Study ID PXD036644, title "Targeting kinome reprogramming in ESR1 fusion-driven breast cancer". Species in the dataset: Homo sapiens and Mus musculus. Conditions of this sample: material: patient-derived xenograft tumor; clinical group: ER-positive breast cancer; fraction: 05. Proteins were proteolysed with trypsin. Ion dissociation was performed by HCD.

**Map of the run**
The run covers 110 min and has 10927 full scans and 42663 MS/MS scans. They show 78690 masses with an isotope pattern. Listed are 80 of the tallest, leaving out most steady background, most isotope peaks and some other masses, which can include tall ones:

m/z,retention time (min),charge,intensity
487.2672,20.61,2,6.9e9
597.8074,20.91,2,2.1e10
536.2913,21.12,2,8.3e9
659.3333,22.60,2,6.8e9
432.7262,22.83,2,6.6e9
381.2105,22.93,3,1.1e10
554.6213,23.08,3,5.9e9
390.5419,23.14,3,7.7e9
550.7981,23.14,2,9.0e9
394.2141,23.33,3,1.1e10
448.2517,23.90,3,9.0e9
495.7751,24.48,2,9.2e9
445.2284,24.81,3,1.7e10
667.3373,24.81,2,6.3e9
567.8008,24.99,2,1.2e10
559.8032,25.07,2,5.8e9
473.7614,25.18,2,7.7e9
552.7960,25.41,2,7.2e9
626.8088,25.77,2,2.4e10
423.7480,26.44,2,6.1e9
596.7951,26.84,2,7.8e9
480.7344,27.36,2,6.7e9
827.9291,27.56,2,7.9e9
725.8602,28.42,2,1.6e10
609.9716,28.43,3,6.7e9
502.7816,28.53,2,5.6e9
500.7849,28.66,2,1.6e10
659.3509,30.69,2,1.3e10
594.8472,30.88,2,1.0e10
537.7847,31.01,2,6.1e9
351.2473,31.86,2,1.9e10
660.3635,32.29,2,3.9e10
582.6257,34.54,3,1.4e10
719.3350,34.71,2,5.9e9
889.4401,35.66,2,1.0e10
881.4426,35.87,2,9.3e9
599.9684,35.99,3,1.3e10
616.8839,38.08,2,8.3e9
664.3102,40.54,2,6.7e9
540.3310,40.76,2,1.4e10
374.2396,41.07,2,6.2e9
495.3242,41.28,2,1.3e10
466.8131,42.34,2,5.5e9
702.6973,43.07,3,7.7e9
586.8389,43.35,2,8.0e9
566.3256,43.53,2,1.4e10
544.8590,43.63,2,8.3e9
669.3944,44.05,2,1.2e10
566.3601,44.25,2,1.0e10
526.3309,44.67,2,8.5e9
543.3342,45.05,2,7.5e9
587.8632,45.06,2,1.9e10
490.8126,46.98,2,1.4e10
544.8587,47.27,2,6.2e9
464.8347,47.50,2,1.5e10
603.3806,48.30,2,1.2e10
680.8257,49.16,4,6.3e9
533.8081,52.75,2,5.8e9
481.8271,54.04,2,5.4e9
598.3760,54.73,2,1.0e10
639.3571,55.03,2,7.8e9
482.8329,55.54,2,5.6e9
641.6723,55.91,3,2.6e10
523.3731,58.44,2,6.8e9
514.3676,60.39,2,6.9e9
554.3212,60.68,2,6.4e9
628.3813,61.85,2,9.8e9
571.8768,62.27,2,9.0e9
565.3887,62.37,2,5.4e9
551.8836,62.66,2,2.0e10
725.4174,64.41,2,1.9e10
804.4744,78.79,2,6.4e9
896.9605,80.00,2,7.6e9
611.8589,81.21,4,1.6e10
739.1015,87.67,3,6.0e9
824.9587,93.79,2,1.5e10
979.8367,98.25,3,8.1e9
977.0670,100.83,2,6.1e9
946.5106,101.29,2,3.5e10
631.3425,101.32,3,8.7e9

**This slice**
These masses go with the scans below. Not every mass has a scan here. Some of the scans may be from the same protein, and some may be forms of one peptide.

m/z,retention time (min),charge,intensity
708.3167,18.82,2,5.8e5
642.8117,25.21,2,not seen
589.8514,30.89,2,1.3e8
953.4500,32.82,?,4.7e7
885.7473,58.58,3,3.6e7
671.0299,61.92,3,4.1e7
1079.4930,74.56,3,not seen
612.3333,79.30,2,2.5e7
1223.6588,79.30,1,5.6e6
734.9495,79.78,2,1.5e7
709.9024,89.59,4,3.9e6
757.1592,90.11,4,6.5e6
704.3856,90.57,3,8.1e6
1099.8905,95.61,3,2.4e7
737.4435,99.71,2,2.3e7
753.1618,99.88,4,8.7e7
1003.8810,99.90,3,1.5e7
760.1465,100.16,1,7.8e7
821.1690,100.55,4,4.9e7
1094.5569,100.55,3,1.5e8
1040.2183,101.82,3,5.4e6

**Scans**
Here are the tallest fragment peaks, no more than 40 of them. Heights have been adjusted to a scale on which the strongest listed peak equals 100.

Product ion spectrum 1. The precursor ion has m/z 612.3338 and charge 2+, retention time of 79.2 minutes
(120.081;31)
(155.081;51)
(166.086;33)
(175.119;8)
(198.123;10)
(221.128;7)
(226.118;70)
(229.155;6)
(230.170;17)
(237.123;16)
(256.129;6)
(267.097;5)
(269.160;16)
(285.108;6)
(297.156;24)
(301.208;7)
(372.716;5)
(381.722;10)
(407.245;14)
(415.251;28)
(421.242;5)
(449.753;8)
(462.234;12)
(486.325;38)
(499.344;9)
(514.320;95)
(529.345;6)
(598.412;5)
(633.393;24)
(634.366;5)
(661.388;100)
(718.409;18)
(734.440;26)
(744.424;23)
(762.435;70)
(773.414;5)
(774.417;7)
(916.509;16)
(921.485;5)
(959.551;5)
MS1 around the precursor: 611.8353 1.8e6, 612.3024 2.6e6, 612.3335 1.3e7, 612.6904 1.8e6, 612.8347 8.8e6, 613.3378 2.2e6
Fragment assignments: immonium F 120.081, int. PG 155.081, y1 166.086, int. PGA 226.118, cleaved tag 230.170, y2 237.123, int. TPG 256.129, int. PGAA 297.156, b1 301.208, b3 415.251, y5 462.234, a4 486.325, b4 514.320, a5 633.393, b5 661.388, a6 734.440, b6-H2O 744.424, b6 762.435, b8 916.509
Match: [TMT6plex]-AGGVFTPGAAF - firm
Source protein: Saccharopine dehydrogenase-like oxidoreductase (SCCPDH, Q8NBX0)

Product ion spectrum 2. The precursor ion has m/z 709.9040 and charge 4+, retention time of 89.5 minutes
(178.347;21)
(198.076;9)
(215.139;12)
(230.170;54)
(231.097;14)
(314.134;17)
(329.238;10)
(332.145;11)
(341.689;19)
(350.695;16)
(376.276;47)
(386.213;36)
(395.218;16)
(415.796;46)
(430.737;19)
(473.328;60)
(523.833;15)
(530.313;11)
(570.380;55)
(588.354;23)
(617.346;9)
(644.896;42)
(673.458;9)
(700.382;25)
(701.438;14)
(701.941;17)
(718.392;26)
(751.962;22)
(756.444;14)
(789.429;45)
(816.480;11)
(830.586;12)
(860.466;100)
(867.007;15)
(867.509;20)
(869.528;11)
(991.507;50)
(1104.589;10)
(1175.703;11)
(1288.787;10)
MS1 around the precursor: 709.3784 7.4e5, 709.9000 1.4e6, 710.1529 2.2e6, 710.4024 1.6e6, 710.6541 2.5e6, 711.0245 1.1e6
Fragment assignments: int. IT 215.139, cleaved tag 230.170, int. TE 231.097, int. TET-H2O 314.134, b1 329.238, int. TET 332.145, y1 376.276, y3++ 415.796, y2 473.328, y5++ 523.833, b4 530.313, y6++ 588.354, b5 617.346, y7++ 644.896, b6-H2O 700.382, y8++ 701.438, y8++ M+1 701.941, b6 718.392, y9++ 751.962, b7 789.429, y10++ 816.480, y3 830.586, b8 860.466, y11++ 867.007, y11++ M+1 867.509, b9 991.507, b10 1104.589, y6 1175.703, y7 1288.787
Match: [TMT6plex]-VSGGSTAAMITETIIETDK[TMT6plex]PK[TMT6plex] - firm
Source protein: Coatomer subunit delta (ARCN1, P48444)

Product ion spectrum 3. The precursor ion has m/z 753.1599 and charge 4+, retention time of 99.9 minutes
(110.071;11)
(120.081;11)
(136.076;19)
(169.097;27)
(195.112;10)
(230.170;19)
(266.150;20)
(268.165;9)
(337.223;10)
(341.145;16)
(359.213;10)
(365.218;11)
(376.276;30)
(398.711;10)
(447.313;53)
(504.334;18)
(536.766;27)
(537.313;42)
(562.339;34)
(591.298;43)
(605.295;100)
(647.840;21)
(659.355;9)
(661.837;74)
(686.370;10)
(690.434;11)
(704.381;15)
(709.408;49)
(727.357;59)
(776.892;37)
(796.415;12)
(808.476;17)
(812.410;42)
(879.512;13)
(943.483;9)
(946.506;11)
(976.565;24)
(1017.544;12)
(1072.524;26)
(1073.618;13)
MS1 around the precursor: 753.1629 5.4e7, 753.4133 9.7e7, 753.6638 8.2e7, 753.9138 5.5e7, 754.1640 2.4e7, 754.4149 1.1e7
Fragment assignments: immonium H 110.071, immonium F 120.081, int. PA 169.097, int. PP 195.112, cleaved tag 230.170, int. PPA 266.150, int. PAV 268.165, int. PPAV 365.218, y1 376.276, b6++ 398.711, y2 447.313, b8++ 536.766, y8++ 537.313, y3 562.339, b9++ 605.295, b5 659.355, b10++ 661.837, y4 709.408, b11++ 727.357, b12++ 776.892, b6 796.415, y5 808.476, b13++ 812.410, y6 879.512, b7 943.483, y7 976.565, b17++ 1017.544, b8 1072.524, y8 1073.618
Match: [TMT6plex]-GDLSGHFEHLMVALVTPPAVFDAK[TMT6plex] - firm
Source protein: Annexin A3 (ANXA3, P12429)

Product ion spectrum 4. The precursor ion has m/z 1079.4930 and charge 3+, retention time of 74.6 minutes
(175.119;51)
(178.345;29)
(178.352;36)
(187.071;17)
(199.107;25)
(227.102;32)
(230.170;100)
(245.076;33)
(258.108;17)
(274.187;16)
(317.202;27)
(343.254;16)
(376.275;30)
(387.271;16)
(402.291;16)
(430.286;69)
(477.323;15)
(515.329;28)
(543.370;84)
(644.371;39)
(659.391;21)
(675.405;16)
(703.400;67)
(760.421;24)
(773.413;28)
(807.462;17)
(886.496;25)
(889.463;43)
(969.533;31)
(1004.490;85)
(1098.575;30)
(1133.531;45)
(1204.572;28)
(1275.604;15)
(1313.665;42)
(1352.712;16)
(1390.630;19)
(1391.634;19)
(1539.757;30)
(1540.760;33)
Fragment assignments: y1 175.119, int. GE 187.071, int. PE-CO 199.107, int. PE 227.102, cleaved tag 230.170, int. ED 245.076, int. QE 258.108, y2 274.187, b1 317.202, y3 387.271, a2 402.291, b2 430.286, y4 515.329, b3 543.370, y5 644.371, a4 675.405, b4 703.400, b5 760.421, y6 773.413, y7 886.496, b6 889.463, y8-CH4SO 969.533, b7 1004.490, y9-CH4SO 1098.575, b8 1133.531, b9 1204.572, b10 1275.604, y11-CH4SO 1313.665, b11 1390.630, b11 M+1 1391.634, y13-CH4SO 1539.757, y13-CH4SO M+1 1540.760
Match: [TMT6plex]-SLLC[Carbamidomethyl]GEDEAADENPESQEM[Oxidation]LEEQLVR - firm
Source protein: Exportin-5 (XPO5, Q9HAV4)

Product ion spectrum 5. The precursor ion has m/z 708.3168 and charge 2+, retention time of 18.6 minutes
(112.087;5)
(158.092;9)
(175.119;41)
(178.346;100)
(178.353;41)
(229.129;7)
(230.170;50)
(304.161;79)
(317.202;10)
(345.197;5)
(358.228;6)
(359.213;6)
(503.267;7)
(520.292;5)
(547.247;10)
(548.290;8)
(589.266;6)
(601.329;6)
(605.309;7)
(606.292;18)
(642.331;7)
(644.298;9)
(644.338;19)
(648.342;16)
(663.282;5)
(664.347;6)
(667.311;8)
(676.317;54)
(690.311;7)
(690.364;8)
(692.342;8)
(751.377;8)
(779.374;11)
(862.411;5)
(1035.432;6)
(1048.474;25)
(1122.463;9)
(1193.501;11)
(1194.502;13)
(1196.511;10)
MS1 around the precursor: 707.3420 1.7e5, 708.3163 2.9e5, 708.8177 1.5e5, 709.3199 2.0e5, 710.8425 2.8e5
Fragment assignments: immonium R-NH3 112.087, y1-NH3 158.092, y1 175.119, cleaved tag 230.170, y2 304.161, b1 317.202, a4 520.292, b4 548.290, b5 605.309, a6 664.347, precursor-CH4SO++ 676.317, b6 692.342, a7 751.377, b7 779.374, b8-CH4SO 862.411, y11-CH4SO 1035.432, b10-CH4SO 1048.474
Match: [TMT6plex]-SSGSGSSM[Oxidation]ADER - firm
Source protein: GRB2-associated-binding protein 1 (Gab1, Q9QYY0, Mus musculus)

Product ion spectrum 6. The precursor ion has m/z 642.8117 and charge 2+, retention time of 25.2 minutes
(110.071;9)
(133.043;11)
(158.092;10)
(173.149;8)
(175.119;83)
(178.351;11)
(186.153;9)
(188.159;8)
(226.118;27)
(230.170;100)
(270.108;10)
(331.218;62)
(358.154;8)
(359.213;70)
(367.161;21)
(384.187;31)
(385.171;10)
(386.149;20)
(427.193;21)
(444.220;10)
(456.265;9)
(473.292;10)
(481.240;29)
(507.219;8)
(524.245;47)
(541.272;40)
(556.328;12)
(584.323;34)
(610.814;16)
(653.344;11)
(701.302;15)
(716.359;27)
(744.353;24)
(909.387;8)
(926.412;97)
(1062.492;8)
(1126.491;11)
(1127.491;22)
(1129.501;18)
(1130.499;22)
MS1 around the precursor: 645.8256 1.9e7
Fragment assignments: immonium C(cam) 133.043, y1-NH3 158.092, y1 175.119, int. PQ 226.118, cleaved tag 230.170, int. PGD 270.108, a1 331.218, b1 359.213, int. PPGD 367.161, int. PQC[Carbamidomethyl] 386.149, y4-NH3 427.193, y4 444.220, b2 456.265, y5-NH3 524.245, y5 541.272, a3 556.328, b3 584.323, y6 701.302, a4 716.359, b4 744.353, y8-NH3 909.387, y8 926.412
Match: [TMT6plex]-EPQC[Carbamidomethyl]PPGDR - firm
Source protein: Inositol-trisphosphate 3-kinase B (ITPKB, P27987)

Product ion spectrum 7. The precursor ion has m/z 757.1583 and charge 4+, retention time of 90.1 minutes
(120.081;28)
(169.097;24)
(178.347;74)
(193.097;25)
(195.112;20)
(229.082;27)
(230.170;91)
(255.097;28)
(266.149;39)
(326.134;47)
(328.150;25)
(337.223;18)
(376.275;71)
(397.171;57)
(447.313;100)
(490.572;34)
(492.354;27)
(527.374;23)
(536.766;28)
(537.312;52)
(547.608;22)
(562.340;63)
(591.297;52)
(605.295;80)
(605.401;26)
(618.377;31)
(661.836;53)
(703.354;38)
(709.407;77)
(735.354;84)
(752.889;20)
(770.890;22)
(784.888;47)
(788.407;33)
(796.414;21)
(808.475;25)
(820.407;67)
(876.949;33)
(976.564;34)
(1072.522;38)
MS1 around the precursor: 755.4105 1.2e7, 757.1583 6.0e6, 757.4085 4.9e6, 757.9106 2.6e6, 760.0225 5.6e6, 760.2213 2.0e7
Against scan 3, the neutral mass is about 15.99 Da heavier. The peaks in common include that scan's b10++, y1, y2, y3, y4, y5, y7 and y8++. Shifted by that mass, divided by the ion's charge: scan 3's b11++ to 735.354, b12++ to 784.888, b13++ to 820.407.
Fragment assignments: immonium F 120.081, int. PA 169.097, int. PP 195.112, cleaved tag 230.170, int. PPA 266.149, y1 376.275, y2 447.313, b11+++ 490.572, b8++ 536.766, y8++ 537.312, y3 562.340, b9++ 605.295, b10++ 661.836, y4 709.407, b11++ 735.354, b12++ 784.888, b6 796.414, y5 808.475, b13++ 820.407, b14++ 876.949, y7 976.564, b8 1072.522
Match: [TMT6plex]-GDLSGHFEHLM[Oxidation]VALVTPPAVFDAK[TMT6plex] - firm
Source protein: Annexin A3 (ANXA3, P12429)

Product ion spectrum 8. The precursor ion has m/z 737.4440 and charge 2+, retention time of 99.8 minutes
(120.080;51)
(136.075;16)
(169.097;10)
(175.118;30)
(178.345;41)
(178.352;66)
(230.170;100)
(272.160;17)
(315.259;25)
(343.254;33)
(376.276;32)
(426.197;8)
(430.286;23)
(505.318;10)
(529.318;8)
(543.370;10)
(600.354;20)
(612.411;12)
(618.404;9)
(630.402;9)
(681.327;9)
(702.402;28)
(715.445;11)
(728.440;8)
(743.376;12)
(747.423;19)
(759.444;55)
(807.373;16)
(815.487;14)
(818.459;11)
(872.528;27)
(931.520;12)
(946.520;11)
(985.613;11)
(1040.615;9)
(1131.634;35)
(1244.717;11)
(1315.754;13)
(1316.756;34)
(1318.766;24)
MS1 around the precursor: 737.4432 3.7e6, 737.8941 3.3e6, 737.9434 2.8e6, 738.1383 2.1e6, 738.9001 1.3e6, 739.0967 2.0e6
Fragment assignments: y1 175.118, cleaved tag 230.170, a1 315.259, b1 343.254, b2 430.286, b3 543.370, b4 630.402, y6 715.445, precursor-H2O++ 728.440, b5 759.444, b6 872.528, y8 931.520, b7 985.613, y10 1131.634
Match: [TMT6plex]-LSLSEILSNIR - firm
Source protein: Enhancer of polycomb homolog 2 (EPC2, Q52LR7)

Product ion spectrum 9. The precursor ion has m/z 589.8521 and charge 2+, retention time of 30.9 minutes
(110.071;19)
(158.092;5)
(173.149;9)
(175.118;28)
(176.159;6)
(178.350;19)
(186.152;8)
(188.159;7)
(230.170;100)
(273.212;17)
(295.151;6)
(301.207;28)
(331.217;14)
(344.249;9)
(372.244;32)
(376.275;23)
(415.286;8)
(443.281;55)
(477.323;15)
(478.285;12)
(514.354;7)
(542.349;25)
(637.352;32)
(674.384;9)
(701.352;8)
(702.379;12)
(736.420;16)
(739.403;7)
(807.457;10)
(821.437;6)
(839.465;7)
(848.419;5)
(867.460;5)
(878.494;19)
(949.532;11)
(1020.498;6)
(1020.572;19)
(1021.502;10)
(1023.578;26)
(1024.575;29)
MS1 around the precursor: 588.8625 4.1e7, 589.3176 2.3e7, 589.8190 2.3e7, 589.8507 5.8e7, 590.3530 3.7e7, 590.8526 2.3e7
Fragment assignments: cleaved tag 230.170, a1 273.212, b1 301.207, a2 344.249, b2 372.244, y1 376.275, a3 415.286, b3 443.281, y2 477.323, a4 514.354, b4 542.349, y3 637.352, a5 674.384, b5 702.379, y4 736.420, y5 807.457, y6 878.494
Match: [TMT6plex]-AAAVC[Carbamidomethyl]TK[TMT6plex] - firm
Source protein: Coatomer subunit delta (ARCN1, P48444)

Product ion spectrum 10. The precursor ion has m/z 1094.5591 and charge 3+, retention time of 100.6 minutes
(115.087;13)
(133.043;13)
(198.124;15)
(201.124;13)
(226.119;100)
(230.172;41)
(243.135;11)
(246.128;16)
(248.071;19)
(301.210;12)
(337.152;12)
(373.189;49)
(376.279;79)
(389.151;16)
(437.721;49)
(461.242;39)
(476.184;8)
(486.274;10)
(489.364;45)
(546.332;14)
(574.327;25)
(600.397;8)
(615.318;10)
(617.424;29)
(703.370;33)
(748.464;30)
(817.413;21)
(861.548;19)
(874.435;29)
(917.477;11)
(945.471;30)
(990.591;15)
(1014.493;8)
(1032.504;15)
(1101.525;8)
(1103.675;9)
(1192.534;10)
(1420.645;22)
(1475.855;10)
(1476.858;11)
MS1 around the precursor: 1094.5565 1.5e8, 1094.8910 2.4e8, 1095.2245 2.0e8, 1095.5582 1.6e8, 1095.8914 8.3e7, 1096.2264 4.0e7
Fragment assignments: immonium C(cam) 133.043, int. PQ-CO 198.124, int. IS 201.124, int. PQ 226.119, cleaved tag 230.172, int. IE 243.135, int. SC[Carbamidomethyl] 248.071, b1 301.210, int. PQF 373.189, y1 376.279, int. C[Carbamidomethyl]ID 389.151, b2 461.242, int. SC[Carbamidomethyl]ID 476.184, int. PQFL 486.274, y2 489.364, a3 546.332, b3 574.327, y3-NH3 600.397, int. PQFLE 615.318, y3 617.424, b4 703.370, y4 748.464, b5 817.413, y5 861.548, b6 874.435, a7 917.477, b7 945.471, y6 990.591, b8-H2O 1014.493, b8 1032.504, y7 1103.675, b9 1192.534, b11 1420.645, y10 1475.855, y10 M+1 1476.858
Match: [TMT6plex]-AC[Carbamidomethyl]IENGASC[Carbamidomethyl]IDISGEPQFLELMQLK[TMT6plex] - firm
Source protein: Saccharopine dehydrogenase-like oxidoreductase (SCCPDH, Q8NBX0)

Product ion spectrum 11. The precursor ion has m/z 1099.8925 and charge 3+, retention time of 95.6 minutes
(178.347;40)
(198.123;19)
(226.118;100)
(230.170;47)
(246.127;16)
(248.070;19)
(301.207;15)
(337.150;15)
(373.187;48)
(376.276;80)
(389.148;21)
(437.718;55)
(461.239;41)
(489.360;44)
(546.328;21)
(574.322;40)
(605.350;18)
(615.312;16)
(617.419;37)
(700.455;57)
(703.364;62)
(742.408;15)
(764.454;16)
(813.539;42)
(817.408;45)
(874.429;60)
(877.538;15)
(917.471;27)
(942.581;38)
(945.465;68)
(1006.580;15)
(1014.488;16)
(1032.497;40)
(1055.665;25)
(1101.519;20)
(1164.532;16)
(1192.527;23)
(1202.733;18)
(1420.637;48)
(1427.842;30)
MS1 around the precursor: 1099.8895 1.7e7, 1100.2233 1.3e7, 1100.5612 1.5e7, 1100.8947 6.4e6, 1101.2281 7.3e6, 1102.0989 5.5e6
Against scan 10, this peptide measures about 16.00 Da heavier. Shared peaks include scan 10's b6, b7, b8, b9, b11, y1, y2 and y3. Moved by the same mass: scan 10's y4 to 764.454, y5 to 877.538, y6 to 1006.580.
Fragment assignments: int. PQ-CO 198.123, int. PQ 226.118, cleaved tag 230.170, int. SC[Carbamidomethyl] 248.070, b1 301.207, int. PQF 373.187, y1 376.276, int. C[Carbamidomethyl]ID 389.148, b2 461.239, y2 489.360, a3 546.328, b3 574.322, int. PQFLE 615.312, y3 617.419, y4-CH4SO 700.455, b4 703.364, y4 764.454, y5-CH4SO 813.539, b5 817.408, b6 874.429, y5 877.538, a7 917.471, y6-CH4SO 942.581, b7 945.465, y6 1006.580, b8-H2O 1014.488, b8 1032.497, y7-CH4SO 1055.665, a9 1164.532, b9 1192.527, y8-CH4SO 1202.733, b11 1420.637, y10-CH4SO 1427.842
Match: [TMT6plex]-AC[Carbamidomethyl]IENGASC[Carbamidomethyl]IDISGEPQFLELM[Oxidation]QLK[TMT6plex] - firm
Source protein: Saccharopine dehydrogenase-like oxidoreductase (SCCPDH, Q8NBX0)

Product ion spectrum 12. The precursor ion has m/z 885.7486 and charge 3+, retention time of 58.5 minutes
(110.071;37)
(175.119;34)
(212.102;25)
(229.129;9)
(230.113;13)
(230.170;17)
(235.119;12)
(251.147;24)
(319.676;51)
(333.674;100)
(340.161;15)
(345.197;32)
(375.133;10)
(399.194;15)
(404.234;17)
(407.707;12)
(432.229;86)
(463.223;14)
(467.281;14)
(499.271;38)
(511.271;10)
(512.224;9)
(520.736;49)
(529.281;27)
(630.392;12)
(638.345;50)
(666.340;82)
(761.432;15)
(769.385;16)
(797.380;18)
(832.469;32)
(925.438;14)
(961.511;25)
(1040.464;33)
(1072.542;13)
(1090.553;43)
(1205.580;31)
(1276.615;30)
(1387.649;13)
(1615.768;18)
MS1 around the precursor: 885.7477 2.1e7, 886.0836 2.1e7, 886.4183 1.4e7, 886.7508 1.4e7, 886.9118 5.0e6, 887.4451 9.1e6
Fragment assignments: immonium H 110.071, y1 175.119, int. PN 212.102, int. TQ 230.113, cleaved tag 230.170, int. PH 235.119, b4++ 333.674, int. PNQ 340.161, b1 345.197, int. MQD 375.133, b5++ 399.194, a2 404.234, b2 432.229, b6++ 463.223, b3-H2O 511.271, b7-NH3++ 512.224, b7++ 520.736, b3 529.281, y5 630.392, a4 638.345, b4 666.340, y6 761.432, a5 769.385, b5 797.380, y7 832.469, b6 925.438, y8 961.511, b7 1040.464, y9-H2O 1072.542, y9 1090.553, y10 1205.580, y11 1276.615, y12-NH3 1387.649, y14 1615.768
Match: [TMT6plex]-DSPHMQDPNQADEEAMTQIIR - firm
Source protein: Nuclear transcription factor Y subunit alpha (NFYA, P23511)

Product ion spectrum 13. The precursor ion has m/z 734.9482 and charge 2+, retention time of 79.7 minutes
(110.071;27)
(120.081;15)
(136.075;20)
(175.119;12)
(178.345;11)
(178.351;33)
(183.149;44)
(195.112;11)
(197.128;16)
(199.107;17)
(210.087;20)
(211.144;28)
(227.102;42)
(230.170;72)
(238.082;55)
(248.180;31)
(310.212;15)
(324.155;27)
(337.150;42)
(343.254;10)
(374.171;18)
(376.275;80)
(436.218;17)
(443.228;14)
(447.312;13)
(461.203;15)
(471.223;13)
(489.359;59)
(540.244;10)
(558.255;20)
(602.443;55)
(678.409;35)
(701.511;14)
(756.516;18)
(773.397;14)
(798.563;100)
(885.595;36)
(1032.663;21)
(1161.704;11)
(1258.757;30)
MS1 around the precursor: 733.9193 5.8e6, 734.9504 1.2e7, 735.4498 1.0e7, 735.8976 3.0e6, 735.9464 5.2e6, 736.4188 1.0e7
Fragment assignments: immonium F 120.081, a2 183.149, int. PP 195.112, int. PV 197.128, int. PE-CO 199.107, b2 211.144, int. PE 227.102, cleaved tag 230.170, int. PVI 310.212, int. PPE 324.155, int. PEF 374.171, y1 376.275, int. PEFS 461.203, int. PPEF 471.223, y2 489.359, int. PPEFS 558.255, y3 602.443, y10++ 678.409, y4 701.511, y5 798.563, y6 885.595, y7 1032.663, y8 1161.704, y9 1258.757
Match: LPPEFSPVIIK[TMT6plex] - firm
Source protein: Constitutive coactivator of PPAR-gamma-like protein 1 (FAM120A, Q9NZB2)

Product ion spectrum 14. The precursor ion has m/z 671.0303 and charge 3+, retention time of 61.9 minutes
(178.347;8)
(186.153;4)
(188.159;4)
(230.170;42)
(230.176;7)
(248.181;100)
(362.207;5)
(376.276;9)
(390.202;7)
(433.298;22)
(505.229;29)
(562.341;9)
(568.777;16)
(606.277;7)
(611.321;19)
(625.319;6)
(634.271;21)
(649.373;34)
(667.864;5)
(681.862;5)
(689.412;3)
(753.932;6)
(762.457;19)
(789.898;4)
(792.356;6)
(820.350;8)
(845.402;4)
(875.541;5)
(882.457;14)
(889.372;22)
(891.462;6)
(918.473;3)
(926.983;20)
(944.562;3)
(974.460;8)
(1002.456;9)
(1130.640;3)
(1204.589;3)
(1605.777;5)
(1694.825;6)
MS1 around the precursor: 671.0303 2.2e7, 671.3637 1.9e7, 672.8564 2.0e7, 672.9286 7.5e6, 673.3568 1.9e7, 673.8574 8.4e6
Fragment assignments: nothing assigned
Match: not identified

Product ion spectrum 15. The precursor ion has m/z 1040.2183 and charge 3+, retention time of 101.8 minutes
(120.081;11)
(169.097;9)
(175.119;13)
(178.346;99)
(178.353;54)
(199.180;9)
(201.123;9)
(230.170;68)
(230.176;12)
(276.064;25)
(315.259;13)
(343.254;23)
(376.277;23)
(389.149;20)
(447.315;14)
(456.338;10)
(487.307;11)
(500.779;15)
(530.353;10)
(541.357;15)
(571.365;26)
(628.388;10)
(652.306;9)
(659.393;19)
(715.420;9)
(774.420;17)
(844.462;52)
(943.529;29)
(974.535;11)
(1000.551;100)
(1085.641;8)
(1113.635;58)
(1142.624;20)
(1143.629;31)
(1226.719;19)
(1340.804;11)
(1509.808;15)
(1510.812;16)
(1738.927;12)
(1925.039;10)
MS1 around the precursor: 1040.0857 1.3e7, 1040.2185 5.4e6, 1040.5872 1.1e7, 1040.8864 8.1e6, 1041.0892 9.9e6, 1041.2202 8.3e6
Fragment assignments: cleaved tag 230.170, y1 376.277, int. IC[Carbamidomethyl]D 389.149, y2 447.315, y3-CH4SO 530.353, b3 541.357, b4 628.388, y4-CH4SO 659.393, b5 715.420, y5-CH4SO 774.420, b6 844.462, b7 943.529, y7-CH4SO 974.535, b8 1000.551, a9 1085.641, b9 1113.635, y9-CH4SO 1142.624, b10 1226.719
Match: [TMT6plex]-PTLSSEVGIIIC[Carbamidomethyl]DIANPASLDEM[Oxidation]AK[TMT6plex] - fair; or [TMT6plex]-PTLSSEVGIIIC[Carbamidomethyl]DIANP[Oxidation]ASLDEMAK[TMT6plex] - speculative
The fragments leave the site open.
Source protein: Saccharopine dehydrogenase-like oxidoreductase (SCCPDH, Q8NBX0)

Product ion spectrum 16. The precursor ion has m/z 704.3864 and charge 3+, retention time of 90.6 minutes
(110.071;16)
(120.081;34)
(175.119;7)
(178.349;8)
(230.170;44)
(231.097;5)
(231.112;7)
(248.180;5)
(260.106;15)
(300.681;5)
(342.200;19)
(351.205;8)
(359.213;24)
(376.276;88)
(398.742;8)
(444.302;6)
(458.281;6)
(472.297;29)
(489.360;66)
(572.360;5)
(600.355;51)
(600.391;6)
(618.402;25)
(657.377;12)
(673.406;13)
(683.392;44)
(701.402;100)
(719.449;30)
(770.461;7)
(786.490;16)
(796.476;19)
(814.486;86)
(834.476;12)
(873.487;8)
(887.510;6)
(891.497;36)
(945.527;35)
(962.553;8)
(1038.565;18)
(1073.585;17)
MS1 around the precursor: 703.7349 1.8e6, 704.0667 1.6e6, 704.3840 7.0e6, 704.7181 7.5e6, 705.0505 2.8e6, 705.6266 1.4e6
Fragment assignments: immonium F 120.081, cleaved tag 230.170, int. TE 231.097, int. MQ 260.106, b1 359.213, y1 376.276, a2 444.302, b2 472.297, y2 489.360, a3 572.360, b3 600.355, y3-H2O 600.391, y3 618.402, a4 673.406, b4-H2O 683.392, b4 701.402, y4 719.449, a5 786.490, b5-H2O 796.476, b5 814.486, y5 834.476, y6-H2O 873.487, y6 891.497, b6 945.527, y7 1038.565, b7 1073.585
Match: [TMT6plex]-EIQTIMQFGDTEIK[TMT6plex] - fair; or [TMT6plex]-EIQTLMQFGDTEIK[TMT6plex] - speculative
The I/L forms fit the peaks equally well.
Source protein: Heat shock 70 kDa protein 12A (Hspa12a, Q8K0U4, Mus musculus)

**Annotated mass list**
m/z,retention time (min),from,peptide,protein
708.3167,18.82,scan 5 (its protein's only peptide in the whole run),[TMT6plex]-SSGSGSSM[Oxidation]ADER,Gab1 (rests on one peptide)
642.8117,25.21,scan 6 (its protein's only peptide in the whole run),[TMT6plex]-EPQC[Carbamidomethyl]PPGDR,ITPKB (rests on one peptide)
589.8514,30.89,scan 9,[TMT6plex]-AAAVC[Carbamidomethyl]TK[TMT6plex],ARCN1
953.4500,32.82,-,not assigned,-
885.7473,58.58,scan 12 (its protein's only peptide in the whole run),[TMT6plex]-DSPHMQDPNQADEEAMTQIIR,NFYA (rests on one peptide)
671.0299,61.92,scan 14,not assigned,-
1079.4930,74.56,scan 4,[TMT6plex]-SLLC[Carbamidomethyl]GEDEAADENPESQEM[Oxidation]LEEQLVR,XPO5
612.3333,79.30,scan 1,[TMT6plex]-AGGVFTPGAAF,SCCPDH
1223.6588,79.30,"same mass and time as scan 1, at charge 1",[TMT6plex]-AGGVFTPGAAF,SCCPDH
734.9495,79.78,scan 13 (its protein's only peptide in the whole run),LPPEFSPVIIK[TMT6plex],FAM120A (rests on one peptide)
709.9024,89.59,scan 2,[TMT6plex]-VSGGSTAAMITETIIETDK[TMT6plex]PK[TMT6plex],ARCN1
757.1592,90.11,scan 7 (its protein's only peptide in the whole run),[TMT6plex]-GDLSGHFEHLM[Oxidation]VALVTPPAVFDAK[TMT6plex],ANXA3 (rests on one peptide)
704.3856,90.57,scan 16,[TMT6plex]-EIQTIMQFGDTEIK[TMT6plex] (I or L uncertain),Hspa12a
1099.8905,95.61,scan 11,[TMT6plex]-AC[Carbamidomethyl]IENGASC[Carbamidomethyl]IDISGEPQFLELM[Oxidation]QLK[TMT6plex],SCCPDH
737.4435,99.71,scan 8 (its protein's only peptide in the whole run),[TMT6plex]-LSLSEILSNIR,EPC2 (rests on one peptide)
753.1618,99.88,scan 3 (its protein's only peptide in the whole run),[TMT6plex]-GDLSGHFEHLMVALVTPPAVFDAK[TMT6plex],ANXA3 (rests on one peptide)
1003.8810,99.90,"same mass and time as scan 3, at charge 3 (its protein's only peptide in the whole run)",[TMT6plex]-GDLSGHFEHLMVALVTPPAVFDAK[TMT6plex],ANXA3 (rests on one peptide)
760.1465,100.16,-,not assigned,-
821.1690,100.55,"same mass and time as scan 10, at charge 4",[TMT6plex]-AC[Carbamidomethyl]IENGASC[Carbamidomethyl]IDISGEPQFLELMQLK[TMT6plex],SCCPDH
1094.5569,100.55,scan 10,[TMT6plex]-AC[Carbamidomethyl]IENGASC[Carbamidomethyl]IDISGEPQFLELMQLK[TMT6plex],SCCPDH
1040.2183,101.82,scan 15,[TMT6plex]-PTLSSEVGIIIC[Carbamidomethyl]DIANPASLDEM[Oxidation]AK[TMT6plex] (site uncertain),SCCPDH

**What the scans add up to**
- Scans 1, 10, 11 and 15: 3 peptides of Saccharopine dehydrogenase-like oxidoreductase (SCCPDH, Q8NBX0). These scans cover residues 66-90, 112-136 and 395-405 of its 429 residues.
- Scans 2 and 9: 2 peptides of Coatomer subunit delta (ARCN1, P48444). These scans cover residues 5-11 and 191-211 of its 511 residues.